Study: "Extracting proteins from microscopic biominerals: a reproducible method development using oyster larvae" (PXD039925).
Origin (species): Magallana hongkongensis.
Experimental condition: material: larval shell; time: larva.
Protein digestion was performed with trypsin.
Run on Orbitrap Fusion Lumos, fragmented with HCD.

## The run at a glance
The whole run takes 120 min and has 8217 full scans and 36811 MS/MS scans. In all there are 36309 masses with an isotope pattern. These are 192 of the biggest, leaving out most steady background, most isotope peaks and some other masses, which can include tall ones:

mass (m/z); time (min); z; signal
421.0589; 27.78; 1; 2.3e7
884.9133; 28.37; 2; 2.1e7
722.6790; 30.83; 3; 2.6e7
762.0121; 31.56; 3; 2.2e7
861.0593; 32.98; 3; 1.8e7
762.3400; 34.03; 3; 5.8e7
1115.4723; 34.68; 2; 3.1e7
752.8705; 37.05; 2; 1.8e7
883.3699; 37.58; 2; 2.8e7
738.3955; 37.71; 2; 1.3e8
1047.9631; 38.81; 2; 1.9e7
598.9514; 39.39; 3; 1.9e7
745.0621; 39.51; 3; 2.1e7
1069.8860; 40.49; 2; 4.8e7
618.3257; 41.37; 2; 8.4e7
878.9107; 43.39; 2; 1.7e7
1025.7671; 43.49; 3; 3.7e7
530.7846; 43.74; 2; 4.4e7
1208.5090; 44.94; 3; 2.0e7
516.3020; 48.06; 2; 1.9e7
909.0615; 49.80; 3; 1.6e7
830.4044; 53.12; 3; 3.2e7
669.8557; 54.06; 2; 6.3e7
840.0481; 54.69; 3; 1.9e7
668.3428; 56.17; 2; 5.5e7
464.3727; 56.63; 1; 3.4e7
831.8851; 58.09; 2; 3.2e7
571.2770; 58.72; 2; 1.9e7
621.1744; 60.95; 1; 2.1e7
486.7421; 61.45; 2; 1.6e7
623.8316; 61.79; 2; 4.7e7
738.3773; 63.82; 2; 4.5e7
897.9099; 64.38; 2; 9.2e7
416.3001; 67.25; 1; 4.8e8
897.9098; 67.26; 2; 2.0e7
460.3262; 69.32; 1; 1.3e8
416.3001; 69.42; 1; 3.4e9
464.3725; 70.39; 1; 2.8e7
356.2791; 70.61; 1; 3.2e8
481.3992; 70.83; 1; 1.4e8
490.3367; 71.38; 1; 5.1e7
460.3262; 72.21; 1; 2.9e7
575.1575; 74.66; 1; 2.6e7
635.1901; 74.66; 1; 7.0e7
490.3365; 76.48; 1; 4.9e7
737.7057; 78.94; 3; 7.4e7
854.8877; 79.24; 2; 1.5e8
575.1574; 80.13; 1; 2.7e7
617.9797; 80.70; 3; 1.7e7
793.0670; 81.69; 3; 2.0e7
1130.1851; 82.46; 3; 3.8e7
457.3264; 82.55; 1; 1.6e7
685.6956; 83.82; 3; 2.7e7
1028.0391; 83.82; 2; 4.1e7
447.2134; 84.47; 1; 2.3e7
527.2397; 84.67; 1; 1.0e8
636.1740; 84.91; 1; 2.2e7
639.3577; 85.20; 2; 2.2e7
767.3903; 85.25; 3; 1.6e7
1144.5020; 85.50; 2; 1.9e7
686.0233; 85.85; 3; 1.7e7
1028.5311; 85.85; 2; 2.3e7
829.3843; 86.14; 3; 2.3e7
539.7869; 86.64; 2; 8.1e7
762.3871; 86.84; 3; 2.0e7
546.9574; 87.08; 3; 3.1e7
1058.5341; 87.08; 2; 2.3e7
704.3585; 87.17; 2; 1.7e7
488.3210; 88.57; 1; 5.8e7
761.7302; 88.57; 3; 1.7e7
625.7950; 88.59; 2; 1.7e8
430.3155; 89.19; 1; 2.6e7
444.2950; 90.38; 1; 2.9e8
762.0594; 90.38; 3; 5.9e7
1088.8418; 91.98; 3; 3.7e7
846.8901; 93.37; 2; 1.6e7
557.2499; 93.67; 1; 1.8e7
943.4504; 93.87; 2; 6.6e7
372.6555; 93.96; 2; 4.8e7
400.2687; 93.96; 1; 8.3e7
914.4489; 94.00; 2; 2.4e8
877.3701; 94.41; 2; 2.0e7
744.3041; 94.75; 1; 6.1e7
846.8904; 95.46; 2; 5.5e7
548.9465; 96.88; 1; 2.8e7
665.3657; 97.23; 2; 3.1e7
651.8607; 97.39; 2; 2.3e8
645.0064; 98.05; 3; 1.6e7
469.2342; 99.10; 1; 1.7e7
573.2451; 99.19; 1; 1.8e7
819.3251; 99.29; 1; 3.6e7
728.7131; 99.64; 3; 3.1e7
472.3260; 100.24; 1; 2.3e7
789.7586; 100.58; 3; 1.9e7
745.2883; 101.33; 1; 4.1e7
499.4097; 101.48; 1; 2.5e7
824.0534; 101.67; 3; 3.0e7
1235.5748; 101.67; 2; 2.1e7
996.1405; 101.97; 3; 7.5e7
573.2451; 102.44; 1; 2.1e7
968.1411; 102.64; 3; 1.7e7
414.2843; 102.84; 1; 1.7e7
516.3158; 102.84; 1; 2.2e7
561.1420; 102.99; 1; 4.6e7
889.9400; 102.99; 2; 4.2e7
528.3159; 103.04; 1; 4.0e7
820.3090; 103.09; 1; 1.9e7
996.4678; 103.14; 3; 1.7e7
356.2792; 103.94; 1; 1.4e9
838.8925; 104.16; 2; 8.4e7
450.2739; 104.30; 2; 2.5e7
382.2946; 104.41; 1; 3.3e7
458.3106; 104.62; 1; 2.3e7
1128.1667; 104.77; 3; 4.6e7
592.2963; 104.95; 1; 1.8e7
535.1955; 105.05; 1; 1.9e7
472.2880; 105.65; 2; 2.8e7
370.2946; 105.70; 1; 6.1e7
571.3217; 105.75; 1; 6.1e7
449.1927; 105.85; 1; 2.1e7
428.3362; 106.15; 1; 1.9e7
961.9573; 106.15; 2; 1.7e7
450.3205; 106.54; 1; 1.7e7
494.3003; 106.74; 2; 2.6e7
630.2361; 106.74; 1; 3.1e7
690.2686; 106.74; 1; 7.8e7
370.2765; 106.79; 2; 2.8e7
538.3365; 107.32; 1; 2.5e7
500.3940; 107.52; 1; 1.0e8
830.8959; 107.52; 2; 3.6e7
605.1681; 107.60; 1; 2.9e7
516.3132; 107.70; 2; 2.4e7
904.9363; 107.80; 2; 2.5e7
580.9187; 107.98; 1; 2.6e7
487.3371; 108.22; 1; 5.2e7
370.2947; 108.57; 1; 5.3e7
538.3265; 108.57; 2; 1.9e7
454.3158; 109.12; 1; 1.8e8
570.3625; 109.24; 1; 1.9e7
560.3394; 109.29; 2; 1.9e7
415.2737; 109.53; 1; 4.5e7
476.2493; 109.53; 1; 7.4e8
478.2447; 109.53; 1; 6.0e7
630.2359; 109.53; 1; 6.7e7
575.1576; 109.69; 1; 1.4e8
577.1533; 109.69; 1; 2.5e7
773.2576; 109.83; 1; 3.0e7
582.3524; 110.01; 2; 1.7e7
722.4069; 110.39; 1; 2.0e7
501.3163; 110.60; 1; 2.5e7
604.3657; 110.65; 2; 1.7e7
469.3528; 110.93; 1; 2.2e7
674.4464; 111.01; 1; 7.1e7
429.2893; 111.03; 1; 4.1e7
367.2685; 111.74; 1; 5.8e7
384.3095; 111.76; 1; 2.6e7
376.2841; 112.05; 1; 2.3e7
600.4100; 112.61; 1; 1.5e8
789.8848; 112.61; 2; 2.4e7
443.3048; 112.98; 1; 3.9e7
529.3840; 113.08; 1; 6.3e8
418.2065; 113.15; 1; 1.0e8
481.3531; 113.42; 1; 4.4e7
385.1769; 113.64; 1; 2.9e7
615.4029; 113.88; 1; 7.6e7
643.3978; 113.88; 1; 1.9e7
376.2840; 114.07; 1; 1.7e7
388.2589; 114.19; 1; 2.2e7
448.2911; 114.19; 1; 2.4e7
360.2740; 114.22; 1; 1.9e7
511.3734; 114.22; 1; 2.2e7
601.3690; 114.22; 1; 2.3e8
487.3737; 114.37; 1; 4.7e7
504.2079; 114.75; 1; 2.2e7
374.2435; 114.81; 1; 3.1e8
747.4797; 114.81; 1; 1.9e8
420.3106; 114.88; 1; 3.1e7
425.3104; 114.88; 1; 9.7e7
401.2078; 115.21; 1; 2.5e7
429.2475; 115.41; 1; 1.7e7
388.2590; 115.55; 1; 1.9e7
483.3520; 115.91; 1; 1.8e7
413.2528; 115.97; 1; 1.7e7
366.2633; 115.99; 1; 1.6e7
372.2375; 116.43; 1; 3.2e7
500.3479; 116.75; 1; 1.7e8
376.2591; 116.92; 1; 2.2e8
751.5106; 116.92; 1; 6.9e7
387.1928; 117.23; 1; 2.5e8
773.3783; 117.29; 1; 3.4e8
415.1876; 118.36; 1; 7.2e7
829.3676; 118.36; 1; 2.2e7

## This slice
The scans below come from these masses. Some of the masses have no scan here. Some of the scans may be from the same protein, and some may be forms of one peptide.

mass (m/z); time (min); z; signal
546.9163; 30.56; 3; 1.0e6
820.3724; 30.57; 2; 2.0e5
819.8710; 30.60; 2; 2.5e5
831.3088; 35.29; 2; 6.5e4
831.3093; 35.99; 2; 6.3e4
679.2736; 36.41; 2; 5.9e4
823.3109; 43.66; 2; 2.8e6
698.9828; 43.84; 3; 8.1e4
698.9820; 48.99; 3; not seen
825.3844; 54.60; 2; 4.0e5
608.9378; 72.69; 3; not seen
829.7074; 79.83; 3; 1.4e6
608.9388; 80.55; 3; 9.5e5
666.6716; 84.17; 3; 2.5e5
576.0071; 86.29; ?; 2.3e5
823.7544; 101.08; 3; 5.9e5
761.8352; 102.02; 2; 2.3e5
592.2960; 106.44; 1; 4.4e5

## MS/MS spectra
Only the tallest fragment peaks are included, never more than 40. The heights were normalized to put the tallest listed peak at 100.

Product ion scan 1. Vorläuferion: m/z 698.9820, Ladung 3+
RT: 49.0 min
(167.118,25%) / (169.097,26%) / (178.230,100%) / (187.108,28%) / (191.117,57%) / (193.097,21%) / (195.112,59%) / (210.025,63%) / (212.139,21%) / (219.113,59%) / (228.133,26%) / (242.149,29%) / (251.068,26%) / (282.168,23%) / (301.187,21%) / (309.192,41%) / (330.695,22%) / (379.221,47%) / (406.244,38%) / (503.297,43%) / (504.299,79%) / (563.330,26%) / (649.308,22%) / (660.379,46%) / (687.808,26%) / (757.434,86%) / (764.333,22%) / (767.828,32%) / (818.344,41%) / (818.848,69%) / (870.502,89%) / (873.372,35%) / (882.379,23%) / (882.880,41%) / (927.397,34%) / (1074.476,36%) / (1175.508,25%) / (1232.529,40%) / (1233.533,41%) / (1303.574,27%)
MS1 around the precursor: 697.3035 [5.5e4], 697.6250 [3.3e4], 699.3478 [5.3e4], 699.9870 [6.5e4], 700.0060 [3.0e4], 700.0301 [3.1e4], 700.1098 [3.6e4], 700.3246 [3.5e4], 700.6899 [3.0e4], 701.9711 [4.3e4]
Sequence: AFIQTC(+57.02)AAGTFYDGKEC(+57.02)R - very strong, 99%
Marked peaks:
m/z 191.12: a2+
m/z 219.11: b2+
m/z 649.31: y5+
m/z 687.81: y12++
m/z 764.33: y6+
m/z 767.83: y13++
m/z 818.34: y14++
m/z 818.85: y14++ isotope
m/z 873.37: y15-H2O++
m/z 882.38: y15++
m/z 882.88: y15++ isotope
m/z 927.40: y7+
m/z 1074.48: y8+
m/z 1175.51: y9+
m/z 1232.53: y10+
m/z 1233.53: y10+ isotope
m/z 1303.57: y11+

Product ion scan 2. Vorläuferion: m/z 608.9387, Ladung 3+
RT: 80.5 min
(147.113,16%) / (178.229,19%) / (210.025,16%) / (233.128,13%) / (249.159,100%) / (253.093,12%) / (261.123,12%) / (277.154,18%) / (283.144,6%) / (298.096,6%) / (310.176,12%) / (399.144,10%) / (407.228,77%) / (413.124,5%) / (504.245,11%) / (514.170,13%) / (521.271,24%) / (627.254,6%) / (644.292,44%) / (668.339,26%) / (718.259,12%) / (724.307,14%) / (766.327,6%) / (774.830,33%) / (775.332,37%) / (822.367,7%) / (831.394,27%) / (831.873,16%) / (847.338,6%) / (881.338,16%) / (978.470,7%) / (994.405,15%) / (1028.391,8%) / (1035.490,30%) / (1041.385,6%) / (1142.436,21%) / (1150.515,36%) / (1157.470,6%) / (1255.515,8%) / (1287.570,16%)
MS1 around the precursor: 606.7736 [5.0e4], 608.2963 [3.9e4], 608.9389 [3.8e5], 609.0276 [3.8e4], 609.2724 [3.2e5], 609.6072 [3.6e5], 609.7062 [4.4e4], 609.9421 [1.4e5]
Sequence: YLTC(+57.02)HDGFYFNPYK - very strong, 99%
Marked peaks:
m/z 147.11: y1+
m/z 233.13: int(PY-CO)
m/z 249.16: a2+
m/z 253.09: int(HD)
m/z 261.12: int(PY)
m/z 277.15: b2+
m/z 298.10: int(C(+57.02)H)
m/z 310.18: y2+
m/z 399.14: int(TC(+57.02)H)
m/z 407.23: y3+
m/z 413.12: int(C(+57.02)HD)
m/z 504.25: y4-NH3+
m/z 514.17: int(TC(+57.02)HD)
m/z 521.27: y4+
m/z 644.29: y10++
m/z 668.34: y5+
m/z 724.31: y11++
m/z 774.83: y12++
m/z 775.33: y12++ isotope
m/z 822.37: y13-H2O++
m/z 831.39: y6+
m/z 847.34: b7+
m/z 978.47: y7+
m/z 994.41: b8+
m/z 1035.49: y8+
m/z 1150.52: y9+
m/z 1157.47: b9+
m/z 1287.57: y10+

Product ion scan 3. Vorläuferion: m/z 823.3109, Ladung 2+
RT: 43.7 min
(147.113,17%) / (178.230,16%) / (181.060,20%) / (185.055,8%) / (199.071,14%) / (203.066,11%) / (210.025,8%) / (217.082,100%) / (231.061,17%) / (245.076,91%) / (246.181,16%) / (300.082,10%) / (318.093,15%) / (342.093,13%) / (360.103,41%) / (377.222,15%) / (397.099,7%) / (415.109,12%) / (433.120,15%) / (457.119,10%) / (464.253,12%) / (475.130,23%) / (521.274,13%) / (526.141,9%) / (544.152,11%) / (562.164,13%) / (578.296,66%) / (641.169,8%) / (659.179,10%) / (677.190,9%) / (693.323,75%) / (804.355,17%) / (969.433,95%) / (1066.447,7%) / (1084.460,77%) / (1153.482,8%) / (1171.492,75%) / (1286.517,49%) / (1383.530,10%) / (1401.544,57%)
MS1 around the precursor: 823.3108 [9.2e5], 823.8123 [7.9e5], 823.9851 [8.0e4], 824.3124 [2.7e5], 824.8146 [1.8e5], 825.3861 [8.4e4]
Sequence: DEDDSDFEDGGSMVK - very strong, 99%
Marked peaks:
m/z 147.11: y1+
m/z 185.06: int(DS-H2O)
m/z 203.07: int(DS)
m/z 217.08: a2+
m/z 231.06: int(DD)
m/z 245.08: b2+
m/z 246.18: y2+
m/z 300.08: int(DDS-H2O)
m/z 318.09: int(DDS)
m/z 342.09: b3-H2O+
m/z 360.10: b3+
m/z 377.22: y3+
m/z 433.12: int(DDSD)
m/z 457.12: b4-H2O+
m/z 464.25: y4+
m/z 475.13: b4+
m/z 521.27: y5+
m/z 544.15: b5-H2O+
m/z 562.16: b5+
m/z 578.30: y6+
m/z 659.18: b6-H2O+
m/z 677.19: b6+
m/z 693.32: y7+
m/z 804.36: y8-H2O+
m/z 969.43: y9+
m/z 1066.45: y10-H2O+
m/z 1084.46: y10+
m/z 1153.48: y11-H2O+
m/z 1171.49: y11+
m/z 1286.52: y12+
m/z 1383.53: y13-H2O+
m/z 1401.54: y13+

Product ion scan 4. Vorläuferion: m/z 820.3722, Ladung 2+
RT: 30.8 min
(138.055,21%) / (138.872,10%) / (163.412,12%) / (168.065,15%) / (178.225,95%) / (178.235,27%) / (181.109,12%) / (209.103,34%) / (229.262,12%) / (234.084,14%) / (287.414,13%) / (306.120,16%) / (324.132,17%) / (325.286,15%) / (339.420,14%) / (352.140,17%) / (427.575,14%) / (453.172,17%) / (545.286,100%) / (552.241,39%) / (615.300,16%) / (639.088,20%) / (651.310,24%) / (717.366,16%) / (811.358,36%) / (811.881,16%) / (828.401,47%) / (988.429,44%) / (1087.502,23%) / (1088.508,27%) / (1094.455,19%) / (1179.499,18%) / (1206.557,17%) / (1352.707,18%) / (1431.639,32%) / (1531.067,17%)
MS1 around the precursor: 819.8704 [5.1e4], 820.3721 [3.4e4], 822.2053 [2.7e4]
Sequence: HADEVVC(+57.02)PADPC(+57.02)LR with an M+1 precursor - very strong, 99%
Marked peaks:
m/z 181.11: a2+
m/z 209.10: b2+
m/z 306.12: b3-H2O+
m/z 324.13: b3+
m/z 453.17: b4+
m/z 545.29: y4+
m/z 552.24: b5+
m/z 651.31: b6+
m/z 811.36: parent-NH3++
m/z 828.40: y7+
m/z 988.43: y8+
m/z 1087.50: y9+
m/z 1088.51: y9+ isotope
m/z 1094.46: b10+

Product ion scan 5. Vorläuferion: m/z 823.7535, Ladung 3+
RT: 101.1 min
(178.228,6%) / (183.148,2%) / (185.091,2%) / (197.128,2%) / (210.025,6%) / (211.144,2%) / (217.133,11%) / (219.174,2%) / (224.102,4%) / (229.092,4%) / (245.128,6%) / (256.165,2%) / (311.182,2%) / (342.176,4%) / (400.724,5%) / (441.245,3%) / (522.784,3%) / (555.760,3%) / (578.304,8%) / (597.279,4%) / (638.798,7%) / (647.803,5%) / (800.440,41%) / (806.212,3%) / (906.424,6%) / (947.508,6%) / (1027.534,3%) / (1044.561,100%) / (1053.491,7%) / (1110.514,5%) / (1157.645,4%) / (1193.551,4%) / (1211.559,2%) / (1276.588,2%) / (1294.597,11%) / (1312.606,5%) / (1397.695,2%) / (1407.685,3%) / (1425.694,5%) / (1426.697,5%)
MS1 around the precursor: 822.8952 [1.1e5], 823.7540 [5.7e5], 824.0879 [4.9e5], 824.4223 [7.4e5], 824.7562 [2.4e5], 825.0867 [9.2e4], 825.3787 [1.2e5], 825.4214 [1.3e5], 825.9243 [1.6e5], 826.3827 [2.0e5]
Sequence: NNLVHPC(+57.02)AFGTTLPFPGRPNLF - very strong, 99%
Marked peaks:
m/z 183.15: int(LP-CO)
m/z 211.14: int(LP)
m/z 217.13: int(PF-CO)
m/z 229.09: b2+
m/z 245.13: int(PF)
m/z 311.18: int(PGR)
m/z 342.18: b3+
m/z 400.72: y7++
m/z 441.25: b4+
m/z 522.78: y9++
m/z 555.76: b10++
m/z 578.30: b5+
m/z 597.28: b11-H2O++
m/z 647.80: b12-H2O++
m/z 800.44: y7+
m/z 906.42: b8+
m/z 947.51: y8+
m/z 1027.53: y9-NH3+
m/z 1044.56: y9+
m/z 1053.49: b9+
m/z 1110.51: b10+
m/z 1157.65: y10+
m/z 1193.55: b11-H2O+
m/z 1211.56: b11+
m/z 1294.60: b12-H2O+
m/z 1312.61: b12+
m/z 1397.70: a13+
m/z 1407.69: b13-H2O+
m/z 1425.69: b13+
m/z 1426.70: b13+ isotope

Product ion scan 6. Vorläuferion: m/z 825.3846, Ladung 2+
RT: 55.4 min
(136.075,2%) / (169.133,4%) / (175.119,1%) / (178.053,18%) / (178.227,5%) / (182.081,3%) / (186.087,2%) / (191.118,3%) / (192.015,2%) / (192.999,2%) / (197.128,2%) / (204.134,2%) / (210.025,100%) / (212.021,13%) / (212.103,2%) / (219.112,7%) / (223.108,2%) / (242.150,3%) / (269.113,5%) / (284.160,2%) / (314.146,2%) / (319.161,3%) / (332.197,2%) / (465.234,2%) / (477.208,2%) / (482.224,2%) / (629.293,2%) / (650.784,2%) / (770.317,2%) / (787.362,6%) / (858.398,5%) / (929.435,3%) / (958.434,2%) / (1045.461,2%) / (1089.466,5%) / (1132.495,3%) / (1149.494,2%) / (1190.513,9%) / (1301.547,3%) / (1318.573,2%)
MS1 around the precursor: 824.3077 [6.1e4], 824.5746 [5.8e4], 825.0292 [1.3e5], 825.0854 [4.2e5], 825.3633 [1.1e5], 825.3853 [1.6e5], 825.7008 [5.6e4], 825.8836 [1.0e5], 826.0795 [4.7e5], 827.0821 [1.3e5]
Compared with scan 1, the neutral mass is about 445.17 Da lighter. Recurring here: scan 1's b2+. Shifted by that mass: that scan's y5+ to 204.13 (y2+ here), y6+ to 319.16 (y3+ here), y7+ to 482.22 (y4+ here), y8+ to 629.29 (y5+ here), y10+ to 787.36 (y7+ here).
Sequence: AFIQTC(+57.02)AAGTFYDGK - very strong, 99%
Marked peaks:
m/z 136.08: imm Y
m/z 191.12: a2+
m/z 204.13: y2+
m/z 219.11: b2+
m/z 319.16: y3+
m/z 332.20: b3+
m/z 482.22: y4+
m/z 629.29: y5+
m/z 650.78: y12-H2O++
m/z 787.36: y7+
m/z 858.40: y8+
m/z 929.44: y9+
m/z 1089.47: y10+
m/z 1190.51: y11+
m/z 1301.55: y12-NH3+
m/z 1318.57: y12+

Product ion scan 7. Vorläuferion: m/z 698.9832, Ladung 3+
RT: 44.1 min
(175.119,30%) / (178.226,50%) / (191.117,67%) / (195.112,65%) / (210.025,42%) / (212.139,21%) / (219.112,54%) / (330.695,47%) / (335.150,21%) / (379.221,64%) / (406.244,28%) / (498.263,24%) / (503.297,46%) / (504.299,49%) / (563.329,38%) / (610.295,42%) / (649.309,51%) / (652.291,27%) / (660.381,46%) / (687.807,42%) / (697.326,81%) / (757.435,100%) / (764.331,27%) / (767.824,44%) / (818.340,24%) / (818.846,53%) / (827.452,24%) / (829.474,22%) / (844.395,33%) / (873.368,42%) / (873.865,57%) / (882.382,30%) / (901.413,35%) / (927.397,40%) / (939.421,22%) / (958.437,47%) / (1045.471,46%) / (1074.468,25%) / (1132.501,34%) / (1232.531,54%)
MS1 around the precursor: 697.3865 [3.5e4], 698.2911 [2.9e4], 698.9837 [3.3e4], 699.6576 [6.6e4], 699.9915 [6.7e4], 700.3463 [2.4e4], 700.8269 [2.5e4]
The same precursor as scan 1, but 5 min earlier. Recurring here: that scan's y6+, y7+, y8+, y10+, y12++, y13++, y14++ and y15++.
Sequence: AFIQTC(+57.02)AAGTFYDGKEC(+57.02)R - very strong, 99%
Marked peaks:
m/z 175.12: y1+
m/z 191.12: a2+
m/z 219.11: b2+
m/z 335.15: y2+
m/z 649.31: y5+
m/z 652.29: y11++
m/z 687.81: y12++
m/z 764.33: y6+
m/z 767.82: y13++
m/z 818.34: y14++
m/z 873.37: y15-H2O++
m/z 873.87: y15-NH3++
m/z 882.38: y15++
m/z 927.40: y7+
m/z 1074.47: y8+
m/z 1232.53: y10+

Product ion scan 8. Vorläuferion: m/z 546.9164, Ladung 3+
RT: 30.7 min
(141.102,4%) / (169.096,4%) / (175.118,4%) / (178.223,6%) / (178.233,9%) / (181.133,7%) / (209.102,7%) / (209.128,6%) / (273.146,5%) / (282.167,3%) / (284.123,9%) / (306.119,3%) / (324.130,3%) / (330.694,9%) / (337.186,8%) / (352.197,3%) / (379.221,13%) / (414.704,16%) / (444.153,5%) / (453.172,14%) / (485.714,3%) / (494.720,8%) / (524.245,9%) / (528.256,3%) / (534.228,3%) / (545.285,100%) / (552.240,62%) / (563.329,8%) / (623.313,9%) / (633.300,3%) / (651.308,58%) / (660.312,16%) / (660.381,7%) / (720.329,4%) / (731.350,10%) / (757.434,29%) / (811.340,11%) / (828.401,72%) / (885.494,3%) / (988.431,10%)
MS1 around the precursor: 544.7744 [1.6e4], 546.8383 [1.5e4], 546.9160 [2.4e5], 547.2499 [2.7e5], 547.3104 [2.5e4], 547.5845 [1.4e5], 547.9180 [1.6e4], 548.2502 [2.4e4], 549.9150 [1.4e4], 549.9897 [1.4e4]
Sequence: HADEVVC(+57.02)PADPC(+57.02)LR - very strong, 99%
Marked peaks:
m/z 141.10: int(PA-CO)
m/z 169.10: int(PA)
m/z 175.12: y1+
m/z 209.10: b2+
m/z 273.15: y4++
m/z 284.12: int(PAD)
m/z 306.12: b3-H2O+
m/z 324.13: b3+
m/z 414.70: y7++
m/z 444.15: int(C(+57.02)PAD)
m/z 453.17: b4+
m/z 485.71: y8-H2O++
m/z 494.72: y8++
m/z 524.25: a5+
m/z 528.26: y4-NH3+
m/z 534.23: b5-H2O+
m/z 545.29: y4+
m/z 552.24: b5+
m/z 623.31: a6+
m/z 633.30: b6-H2O+
m/z 651.31: b6+
m/z 660.31: y5+
m/z 731.35: y6+
m/z 811.34: b7+
m/z 828.40: y7+
m/z 988.43: y8+

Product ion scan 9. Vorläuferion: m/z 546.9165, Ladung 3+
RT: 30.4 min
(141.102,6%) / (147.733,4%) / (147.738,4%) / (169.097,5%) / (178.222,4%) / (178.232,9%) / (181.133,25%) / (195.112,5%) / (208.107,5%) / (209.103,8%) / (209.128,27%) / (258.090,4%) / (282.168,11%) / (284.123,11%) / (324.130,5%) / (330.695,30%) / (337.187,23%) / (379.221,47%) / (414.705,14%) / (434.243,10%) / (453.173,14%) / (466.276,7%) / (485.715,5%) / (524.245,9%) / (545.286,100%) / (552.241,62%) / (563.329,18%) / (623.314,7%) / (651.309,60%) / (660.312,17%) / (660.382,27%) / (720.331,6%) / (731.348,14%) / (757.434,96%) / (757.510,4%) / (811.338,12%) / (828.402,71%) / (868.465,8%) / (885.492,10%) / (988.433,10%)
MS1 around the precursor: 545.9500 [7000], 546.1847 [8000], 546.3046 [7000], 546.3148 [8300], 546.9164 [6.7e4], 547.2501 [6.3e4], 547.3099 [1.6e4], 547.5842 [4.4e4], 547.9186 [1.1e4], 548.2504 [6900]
The same precursor as scan 8 and at about the same time. Recurring here: that scan's b6+, b7+, y4+, y5+, y6+, y7+, y7++ and y8+.
Sequence: HADEVVC(+57.02)PADPC(+57.02)LR - very strong, 99%
Marked peaks:
m/z 141.10: int(PA-CO)
m/z 169.10: int(PA)
m/z 209.10: b2+
m/z 258.09: int(C(+57.02)P)
m/z 284.12: int(PAD)
m/z 324.13: b3+
m/z 414.71: y7++
m/z 453.17: b4+
m/z 485.72: y8-H2O++
m/z 524.25: a5+
m/z 545.29: y4+
m/z 552.24: b5+
m/z 623.31: a6+
m/z 651.31: b6+
m/z 660.31: y5+
m/z 731.35: y6+
m/z 811.34: b7+
m/z 828.40: y7+
m/z 988.43: y8+

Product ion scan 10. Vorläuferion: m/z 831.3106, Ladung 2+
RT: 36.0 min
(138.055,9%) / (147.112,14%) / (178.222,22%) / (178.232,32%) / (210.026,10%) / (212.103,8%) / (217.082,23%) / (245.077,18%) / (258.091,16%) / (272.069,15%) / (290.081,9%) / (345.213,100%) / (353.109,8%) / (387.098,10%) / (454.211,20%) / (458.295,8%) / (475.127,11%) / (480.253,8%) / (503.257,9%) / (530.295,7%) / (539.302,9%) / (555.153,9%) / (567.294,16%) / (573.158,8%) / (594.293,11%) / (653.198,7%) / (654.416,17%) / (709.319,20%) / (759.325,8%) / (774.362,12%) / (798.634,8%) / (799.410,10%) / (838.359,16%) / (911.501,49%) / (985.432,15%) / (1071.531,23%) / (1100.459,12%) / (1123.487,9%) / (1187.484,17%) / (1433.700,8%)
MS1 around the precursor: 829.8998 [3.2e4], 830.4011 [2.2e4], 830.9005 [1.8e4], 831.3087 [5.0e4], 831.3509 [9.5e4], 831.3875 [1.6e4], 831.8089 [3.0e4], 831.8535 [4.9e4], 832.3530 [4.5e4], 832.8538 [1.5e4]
Compared with scan 3, the neutral mass is about 16.00 Da heavier. Shared peaks include scan 3's b2+, b4+ and y1+. Shifted by that mass: that scan's y4+ to 480.25, y6+ to 594.29, y7+ to 709.32, y9+ to 985.43, y10+ to 1100.46.
Sequence: DEDDSDFEDGGSM(+15.99)VK - very strong, 99%
Marked peaks:
m/z 147.11: y1+
m/z 217.08: a2+
m/z 245.08: b2+
m/z 475.13: b4+
m/z 480.25: y4+
m/z 530.30: y6-CH4SO+
m/z 594.29: y6+
m/z 709.32: y7+
m/z 774.36: y8-CH4SO+
m/z 838.36: y8+
m/z 985.43: y9+
m/z 1100.46: y10+
m/z 1123.49: y11-CH4SO+
m/z 1187.48: y11+

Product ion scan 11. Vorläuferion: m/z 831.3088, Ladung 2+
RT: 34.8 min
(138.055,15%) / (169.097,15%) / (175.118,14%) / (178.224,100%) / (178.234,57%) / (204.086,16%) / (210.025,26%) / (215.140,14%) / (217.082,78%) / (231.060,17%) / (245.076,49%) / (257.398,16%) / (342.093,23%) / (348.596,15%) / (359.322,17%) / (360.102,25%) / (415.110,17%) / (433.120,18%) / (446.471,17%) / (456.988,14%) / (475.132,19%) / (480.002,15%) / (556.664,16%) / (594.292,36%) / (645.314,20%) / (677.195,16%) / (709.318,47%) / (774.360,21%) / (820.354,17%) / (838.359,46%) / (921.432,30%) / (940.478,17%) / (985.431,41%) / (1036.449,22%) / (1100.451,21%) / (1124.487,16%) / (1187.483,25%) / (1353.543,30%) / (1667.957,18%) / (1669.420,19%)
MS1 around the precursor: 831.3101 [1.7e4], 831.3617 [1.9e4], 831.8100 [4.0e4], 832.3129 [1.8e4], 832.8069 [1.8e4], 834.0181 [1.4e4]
The same precursor as scan 10. Recurring here: that scan's b2+, b4+, y6+, y7+, y8+, y9+, y10+ and y11+.
Sequence: DEDDSDFEDGGSM(+15.99)VK - very strong, 99%
Marked peaks:
m/z 217.08: a2+
m/z 231.06: int(DD)
m/z 245.08: b2+
m/z 342.09: b3-H2O+
m/z 360.10: b3+
m/z 433.12: int(DDSD)
m/z 475.13: b4+
m/z 594.29: y6+
m/z 677.20: b6+
m/z 709.32: y7+
m/z 774.36: y8-CH4SO+
m/z 820.35: y8-H2O+
m/z 838.36: y8+
m/z 921.43: y9-CH4SO+
m/z 985.43: y9+
m/z 1100.45: y10+
m/z 1187.48: y11+
m/z 1353.54: y13-CH4SO+

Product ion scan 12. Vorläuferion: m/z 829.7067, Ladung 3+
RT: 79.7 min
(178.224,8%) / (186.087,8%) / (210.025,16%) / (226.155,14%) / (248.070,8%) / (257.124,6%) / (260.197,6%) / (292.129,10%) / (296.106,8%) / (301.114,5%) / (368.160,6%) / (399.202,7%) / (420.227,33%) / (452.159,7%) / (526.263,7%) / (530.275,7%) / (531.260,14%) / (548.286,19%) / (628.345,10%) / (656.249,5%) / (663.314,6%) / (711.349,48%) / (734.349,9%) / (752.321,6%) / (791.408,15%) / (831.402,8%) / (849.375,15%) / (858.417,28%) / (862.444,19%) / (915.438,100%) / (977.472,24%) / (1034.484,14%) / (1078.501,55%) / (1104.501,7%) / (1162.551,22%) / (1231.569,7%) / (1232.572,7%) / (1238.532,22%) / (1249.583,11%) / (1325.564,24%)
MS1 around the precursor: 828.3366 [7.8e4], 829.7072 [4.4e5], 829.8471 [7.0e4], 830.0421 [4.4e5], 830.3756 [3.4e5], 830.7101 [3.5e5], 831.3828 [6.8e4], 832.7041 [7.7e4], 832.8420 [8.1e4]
Sequence: KPPGFTYADGQSC(+57.02)YGFYQC(+57.02)IK - very strong, 99%
Marked peaks:
m/z 186.09: int(GQ)
m/z 226.16: b2+
m/z 248.07: int(SC(+57.02))
m/z 260.20: y2+
m/z 292.13: int(YQ)
m/z 301.11: int(DGQ)
m/z 368.16: int(YGF)
m/z 399.20: int(PPGF)
m/z 420.23: y3+
m/z 452.16: int(YQC(+57.02))
m/z 530.28: y4-H2O+
m/z 531.26: y4-NH3+
m/z 548.29: y4+
m/z 628.35: b6+
m/z 663.31: int(PPGFTY)
m/z 711.35: y5+
m/z 791.41: b7+
m/z 858.42: y6+
m/z 862.44: b8+
m/z 915.44: y7+
m/z 977.47: b9+
m/z 1034.48: b10+
m/z 1078.50: y8+
m/z 1162.55: b11+
m/z 1231.57: b12-H2O+
m/z 1232.57: b12-H2O+ isotope
m/z 1238.53: y9+
m/z 1249.58: b12+
m/z 1325.56: y10+

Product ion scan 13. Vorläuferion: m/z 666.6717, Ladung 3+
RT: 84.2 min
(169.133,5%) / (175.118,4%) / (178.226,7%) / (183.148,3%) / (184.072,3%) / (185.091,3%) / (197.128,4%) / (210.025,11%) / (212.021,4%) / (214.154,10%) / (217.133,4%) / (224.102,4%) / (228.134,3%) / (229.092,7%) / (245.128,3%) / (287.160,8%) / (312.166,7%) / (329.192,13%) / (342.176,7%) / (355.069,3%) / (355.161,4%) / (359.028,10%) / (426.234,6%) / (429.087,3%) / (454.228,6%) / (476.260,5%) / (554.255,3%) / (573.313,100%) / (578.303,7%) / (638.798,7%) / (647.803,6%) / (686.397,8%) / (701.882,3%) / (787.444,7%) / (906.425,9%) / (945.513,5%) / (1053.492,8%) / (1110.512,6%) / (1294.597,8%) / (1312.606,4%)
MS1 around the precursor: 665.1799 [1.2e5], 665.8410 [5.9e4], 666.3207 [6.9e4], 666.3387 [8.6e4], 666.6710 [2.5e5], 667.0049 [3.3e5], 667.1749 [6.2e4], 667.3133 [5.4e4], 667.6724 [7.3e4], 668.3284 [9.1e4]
Compared with scan 5, this peptide measures about 471.25 Da lighter. Recurring here: scan 5's b2+, b3+, b5+, b8+, b9+, b10+ and b12+. Shifted by that mass, divided by the ion's charge: that scan's y7+ to 329.19 (y3+ here), y8+ to 476.26 (y4+ here), y9+ to 573.31 (y5+ here), y9++ to 287.16 (y5++ here), y10+ to 686.40 (y6+ here).
Sequence: NNLVHPC(+57.02)AFGTTLPFPGR - very strong, 99%
Marked peaks:
m/z 175.12: y1+
m/z 217.13: int(PF-CO)
m/z 228.13: int(NL)
m/z 229.09: b2+
m/z 245.13: int(PF)
m/z 287.16: y5++
m/z 312.17: y3-NH3+
m/z 329.19: y3+
m/z 342.18: b3+
m/z 476.26: y4+
m/z 573.31: y5+
m/z 578.30: b5+
m/z 647.80: b12-H2O++
m/z 686.40: y6+
m/z 787.44: y7+
m/z 906.43: b8+
m/z 945.51: y9+
m/z 1053.49: b9+
m/z 1110.51: b10+
m/z 1294.60: b12-H2O+
m/z 1312.61: b12+

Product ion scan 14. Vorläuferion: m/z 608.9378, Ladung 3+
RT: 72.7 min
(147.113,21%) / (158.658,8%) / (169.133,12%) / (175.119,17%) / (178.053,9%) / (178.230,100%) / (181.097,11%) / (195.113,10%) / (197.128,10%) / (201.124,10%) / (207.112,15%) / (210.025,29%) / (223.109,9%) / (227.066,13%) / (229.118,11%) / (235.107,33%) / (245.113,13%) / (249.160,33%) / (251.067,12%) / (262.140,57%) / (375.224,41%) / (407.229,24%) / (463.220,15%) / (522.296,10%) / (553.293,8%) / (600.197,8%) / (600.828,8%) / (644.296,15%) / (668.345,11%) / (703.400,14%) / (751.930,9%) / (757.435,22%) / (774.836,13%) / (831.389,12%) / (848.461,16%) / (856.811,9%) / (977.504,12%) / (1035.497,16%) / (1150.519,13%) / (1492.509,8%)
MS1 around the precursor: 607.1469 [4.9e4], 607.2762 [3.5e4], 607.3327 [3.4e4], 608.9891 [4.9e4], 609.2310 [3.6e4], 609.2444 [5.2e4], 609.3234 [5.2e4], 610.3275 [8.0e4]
Same precursor as scan 2, but 8 min earlier. The peaks in common include that scan's y1+, y3+, y5+, y8+, y9+, y10++ and y12++.
Sequence: YLTC(+57.02)HDGFYFNPYK - very strong, 99%
Marked peaks:
m/z 147.11: y1+
m/z 249.16: a2+
m/z 407.23: y3+
m/z 644.30: y10++
m/z 668.35: y5+
m/z 774.84: y12++
m/z 1035.50: y8+
m/z 1150.52: y9+

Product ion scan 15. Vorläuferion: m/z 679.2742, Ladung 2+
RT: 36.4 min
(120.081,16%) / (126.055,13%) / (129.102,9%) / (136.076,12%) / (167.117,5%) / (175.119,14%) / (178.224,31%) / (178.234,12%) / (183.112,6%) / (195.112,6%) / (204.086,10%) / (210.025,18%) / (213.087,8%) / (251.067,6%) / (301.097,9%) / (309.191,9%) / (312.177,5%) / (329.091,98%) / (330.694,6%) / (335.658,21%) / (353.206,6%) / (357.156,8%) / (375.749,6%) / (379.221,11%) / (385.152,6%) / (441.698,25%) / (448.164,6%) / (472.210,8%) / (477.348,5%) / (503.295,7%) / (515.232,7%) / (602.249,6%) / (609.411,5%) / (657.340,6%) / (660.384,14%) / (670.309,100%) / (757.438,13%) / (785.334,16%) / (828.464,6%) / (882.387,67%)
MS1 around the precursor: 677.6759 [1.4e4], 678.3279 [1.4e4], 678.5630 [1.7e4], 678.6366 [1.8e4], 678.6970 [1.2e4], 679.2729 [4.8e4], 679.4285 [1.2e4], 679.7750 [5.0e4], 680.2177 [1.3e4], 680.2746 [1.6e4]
Sequence: (-17.03)-QGC(+57.02)FPDPTC(+57.02)HR - very strong, 99%
Marked peaks:
m/z 120.08: imm F
m/z 175.12: y1+
m/z 213.09: int(PD)
m/z 301.10: a3+
m/z 312.18: y2+
m/z 329.09: b3+
m/z 335.66: y5++
m/z 441.70: y7++
m/z 472.21: y3+
m/z 515.23: y8++
m/z 670.31: y5+
m/z 785.33: y6+
m/z 882.39: y7+

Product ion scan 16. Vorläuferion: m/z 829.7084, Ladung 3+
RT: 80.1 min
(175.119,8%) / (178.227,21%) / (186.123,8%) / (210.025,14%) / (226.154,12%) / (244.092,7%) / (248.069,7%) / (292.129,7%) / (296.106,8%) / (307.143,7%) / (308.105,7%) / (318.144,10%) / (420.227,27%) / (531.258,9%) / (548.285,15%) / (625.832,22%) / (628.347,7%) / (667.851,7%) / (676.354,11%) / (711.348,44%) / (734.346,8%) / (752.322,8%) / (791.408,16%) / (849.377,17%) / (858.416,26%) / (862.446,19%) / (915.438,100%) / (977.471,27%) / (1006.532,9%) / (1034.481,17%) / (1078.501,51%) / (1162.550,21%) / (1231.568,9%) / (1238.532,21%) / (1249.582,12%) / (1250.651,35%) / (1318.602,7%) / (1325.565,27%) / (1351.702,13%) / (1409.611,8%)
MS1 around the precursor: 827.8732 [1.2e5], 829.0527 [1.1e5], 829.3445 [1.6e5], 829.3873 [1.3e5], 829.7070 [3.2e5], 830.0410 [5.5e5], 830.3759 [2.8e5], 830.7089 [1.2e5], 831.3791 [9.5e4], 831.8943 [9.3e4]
Same precursor as scan 12 and at about the same time. The peaks in common include scan 12's y3+, y4+, y5+, y6+, y7+, y8+, y9+ and y10+.
Sequence: KPPGFTYADGQSC(+57.02)YGFYQC(+57.02)IK - very strong, 99%
Marked peaks:
m/z 226.15: b2+
m/z 244.09: int(ADG)
m/z 248.07: int(SC(+57.02))
m/z 292.13: int(YQ)
m/z 420.23: y3+
m/z 531.26: y4-NH3+
m/z 548.29: y4+
m/z 628.35: b6+
m/z 711.35: y5+
m/z 791.41: b7+
m/z 858.42: y6+
m/z 862.45: b8+
m/z 915.44: y7+
m/z 977.47: b9+
m/z 1078.50: y8+
m/z 1162.55: b11+
m/z 1231.57: b12-H2O+
m/z 1238.53: y9+
m/z 1249.58: b12+
m/z 1325.57: y10+
m/z 1409.61: b13+

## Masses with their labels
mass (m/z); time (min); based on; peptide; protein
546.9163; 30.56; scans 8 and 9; HADEVVC(+57.02)PADPC(+57.02)LR; Chitin-binding type-2 domain-containing protein (A0A8W8J343)
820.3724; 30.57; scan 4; HADEVVC(+57.02)PADPC(+57.02)LR with an M+1 precursor; Chitin-binding type-2 domain-containing protein (A0A8W8J343)
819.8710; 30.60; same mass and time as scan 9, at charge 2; HADEVVC(+57.02)PADPC(+57.02)LR; Chitin-binding type-2 domain-containing protein (A0A8W8J343)
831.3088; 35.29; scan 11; DEDDSDFEDGGSM(+15.99)VK; Chitin-binding type-2 domain-containing protein (A0A8W8J343)
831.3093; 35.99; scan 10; DEDDSDFEDGGSM(+15.99)VK; Chitin-binding type-2 domain-containing protein (A0A8W8J343)
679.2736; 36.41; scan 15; (-17.03)-QGC(+57.02)FPDPTC(+57.02)HR; Chitin-binding type-2 domain-containing protein (A0A8W8J343)
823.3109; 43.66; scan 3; DEDDSDFEDGGSMVK; Chitin-binding type-2 domain-containing protein (A0A8W8J343)
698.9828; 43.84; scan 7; AFIQTC(+57.02)AAGTFYDGKEC(+57.02)R; Chitin-binding type-2 domain-containing protein (A0A8W8J343)
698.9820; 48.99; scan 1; AFIQTC(+57.02)AAGTFYDGKEC(+57.02)R; Chitin-binding type-2 domain-containing protein (A0A8W8J343)
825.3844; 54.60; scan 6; AFIQTC(+57.02)AAGTFYDGK; Chitin-binding type-2 domain-containing protein (A0A8W8J343)
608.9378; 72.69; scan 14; YLTC(+57.02)HDGFYFNPYK; Chitin-binding type-2 domain-containing protein (A0A8W8J343)
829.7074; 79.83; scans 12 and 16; KPPGFTYADGQSC(+57.02)YGFYQC(+57.02)IK; Chitin-binding type-2 domain-containing protein (A0A8W8J343)
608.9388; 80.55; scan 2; YLTC(+57.02)HDGFYFNPYK; Chitin-binding type-2 domain-containing protein (A0A8W8J343)
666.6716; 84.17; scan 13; NNLVHPC(+57.02)AFGTTLPFPGR; Chitin-binding type-2 domain-containing protein (A0A8W8J343)
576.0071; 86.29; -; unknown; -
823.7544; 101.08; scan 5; NNLVHPC(+57.02)AFGTTLPFPGRPNLF; Chitin-binding type-2 domain-containing protein (A0A8W8J343)
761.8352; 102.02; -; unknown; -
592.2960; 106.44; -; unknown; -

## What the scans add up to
- Scans 1, 2, 3, 4, 5, 6, 7, 8, 9, 10, 11, 12, 13, 14, 15 and 16: 9 peptides of Chitin-binding type-2 domain-containing protein (A0A8W8J343, Magallana gigas). These scans cover residues 21-35, 79-131 and 136-182 of its 439 residues.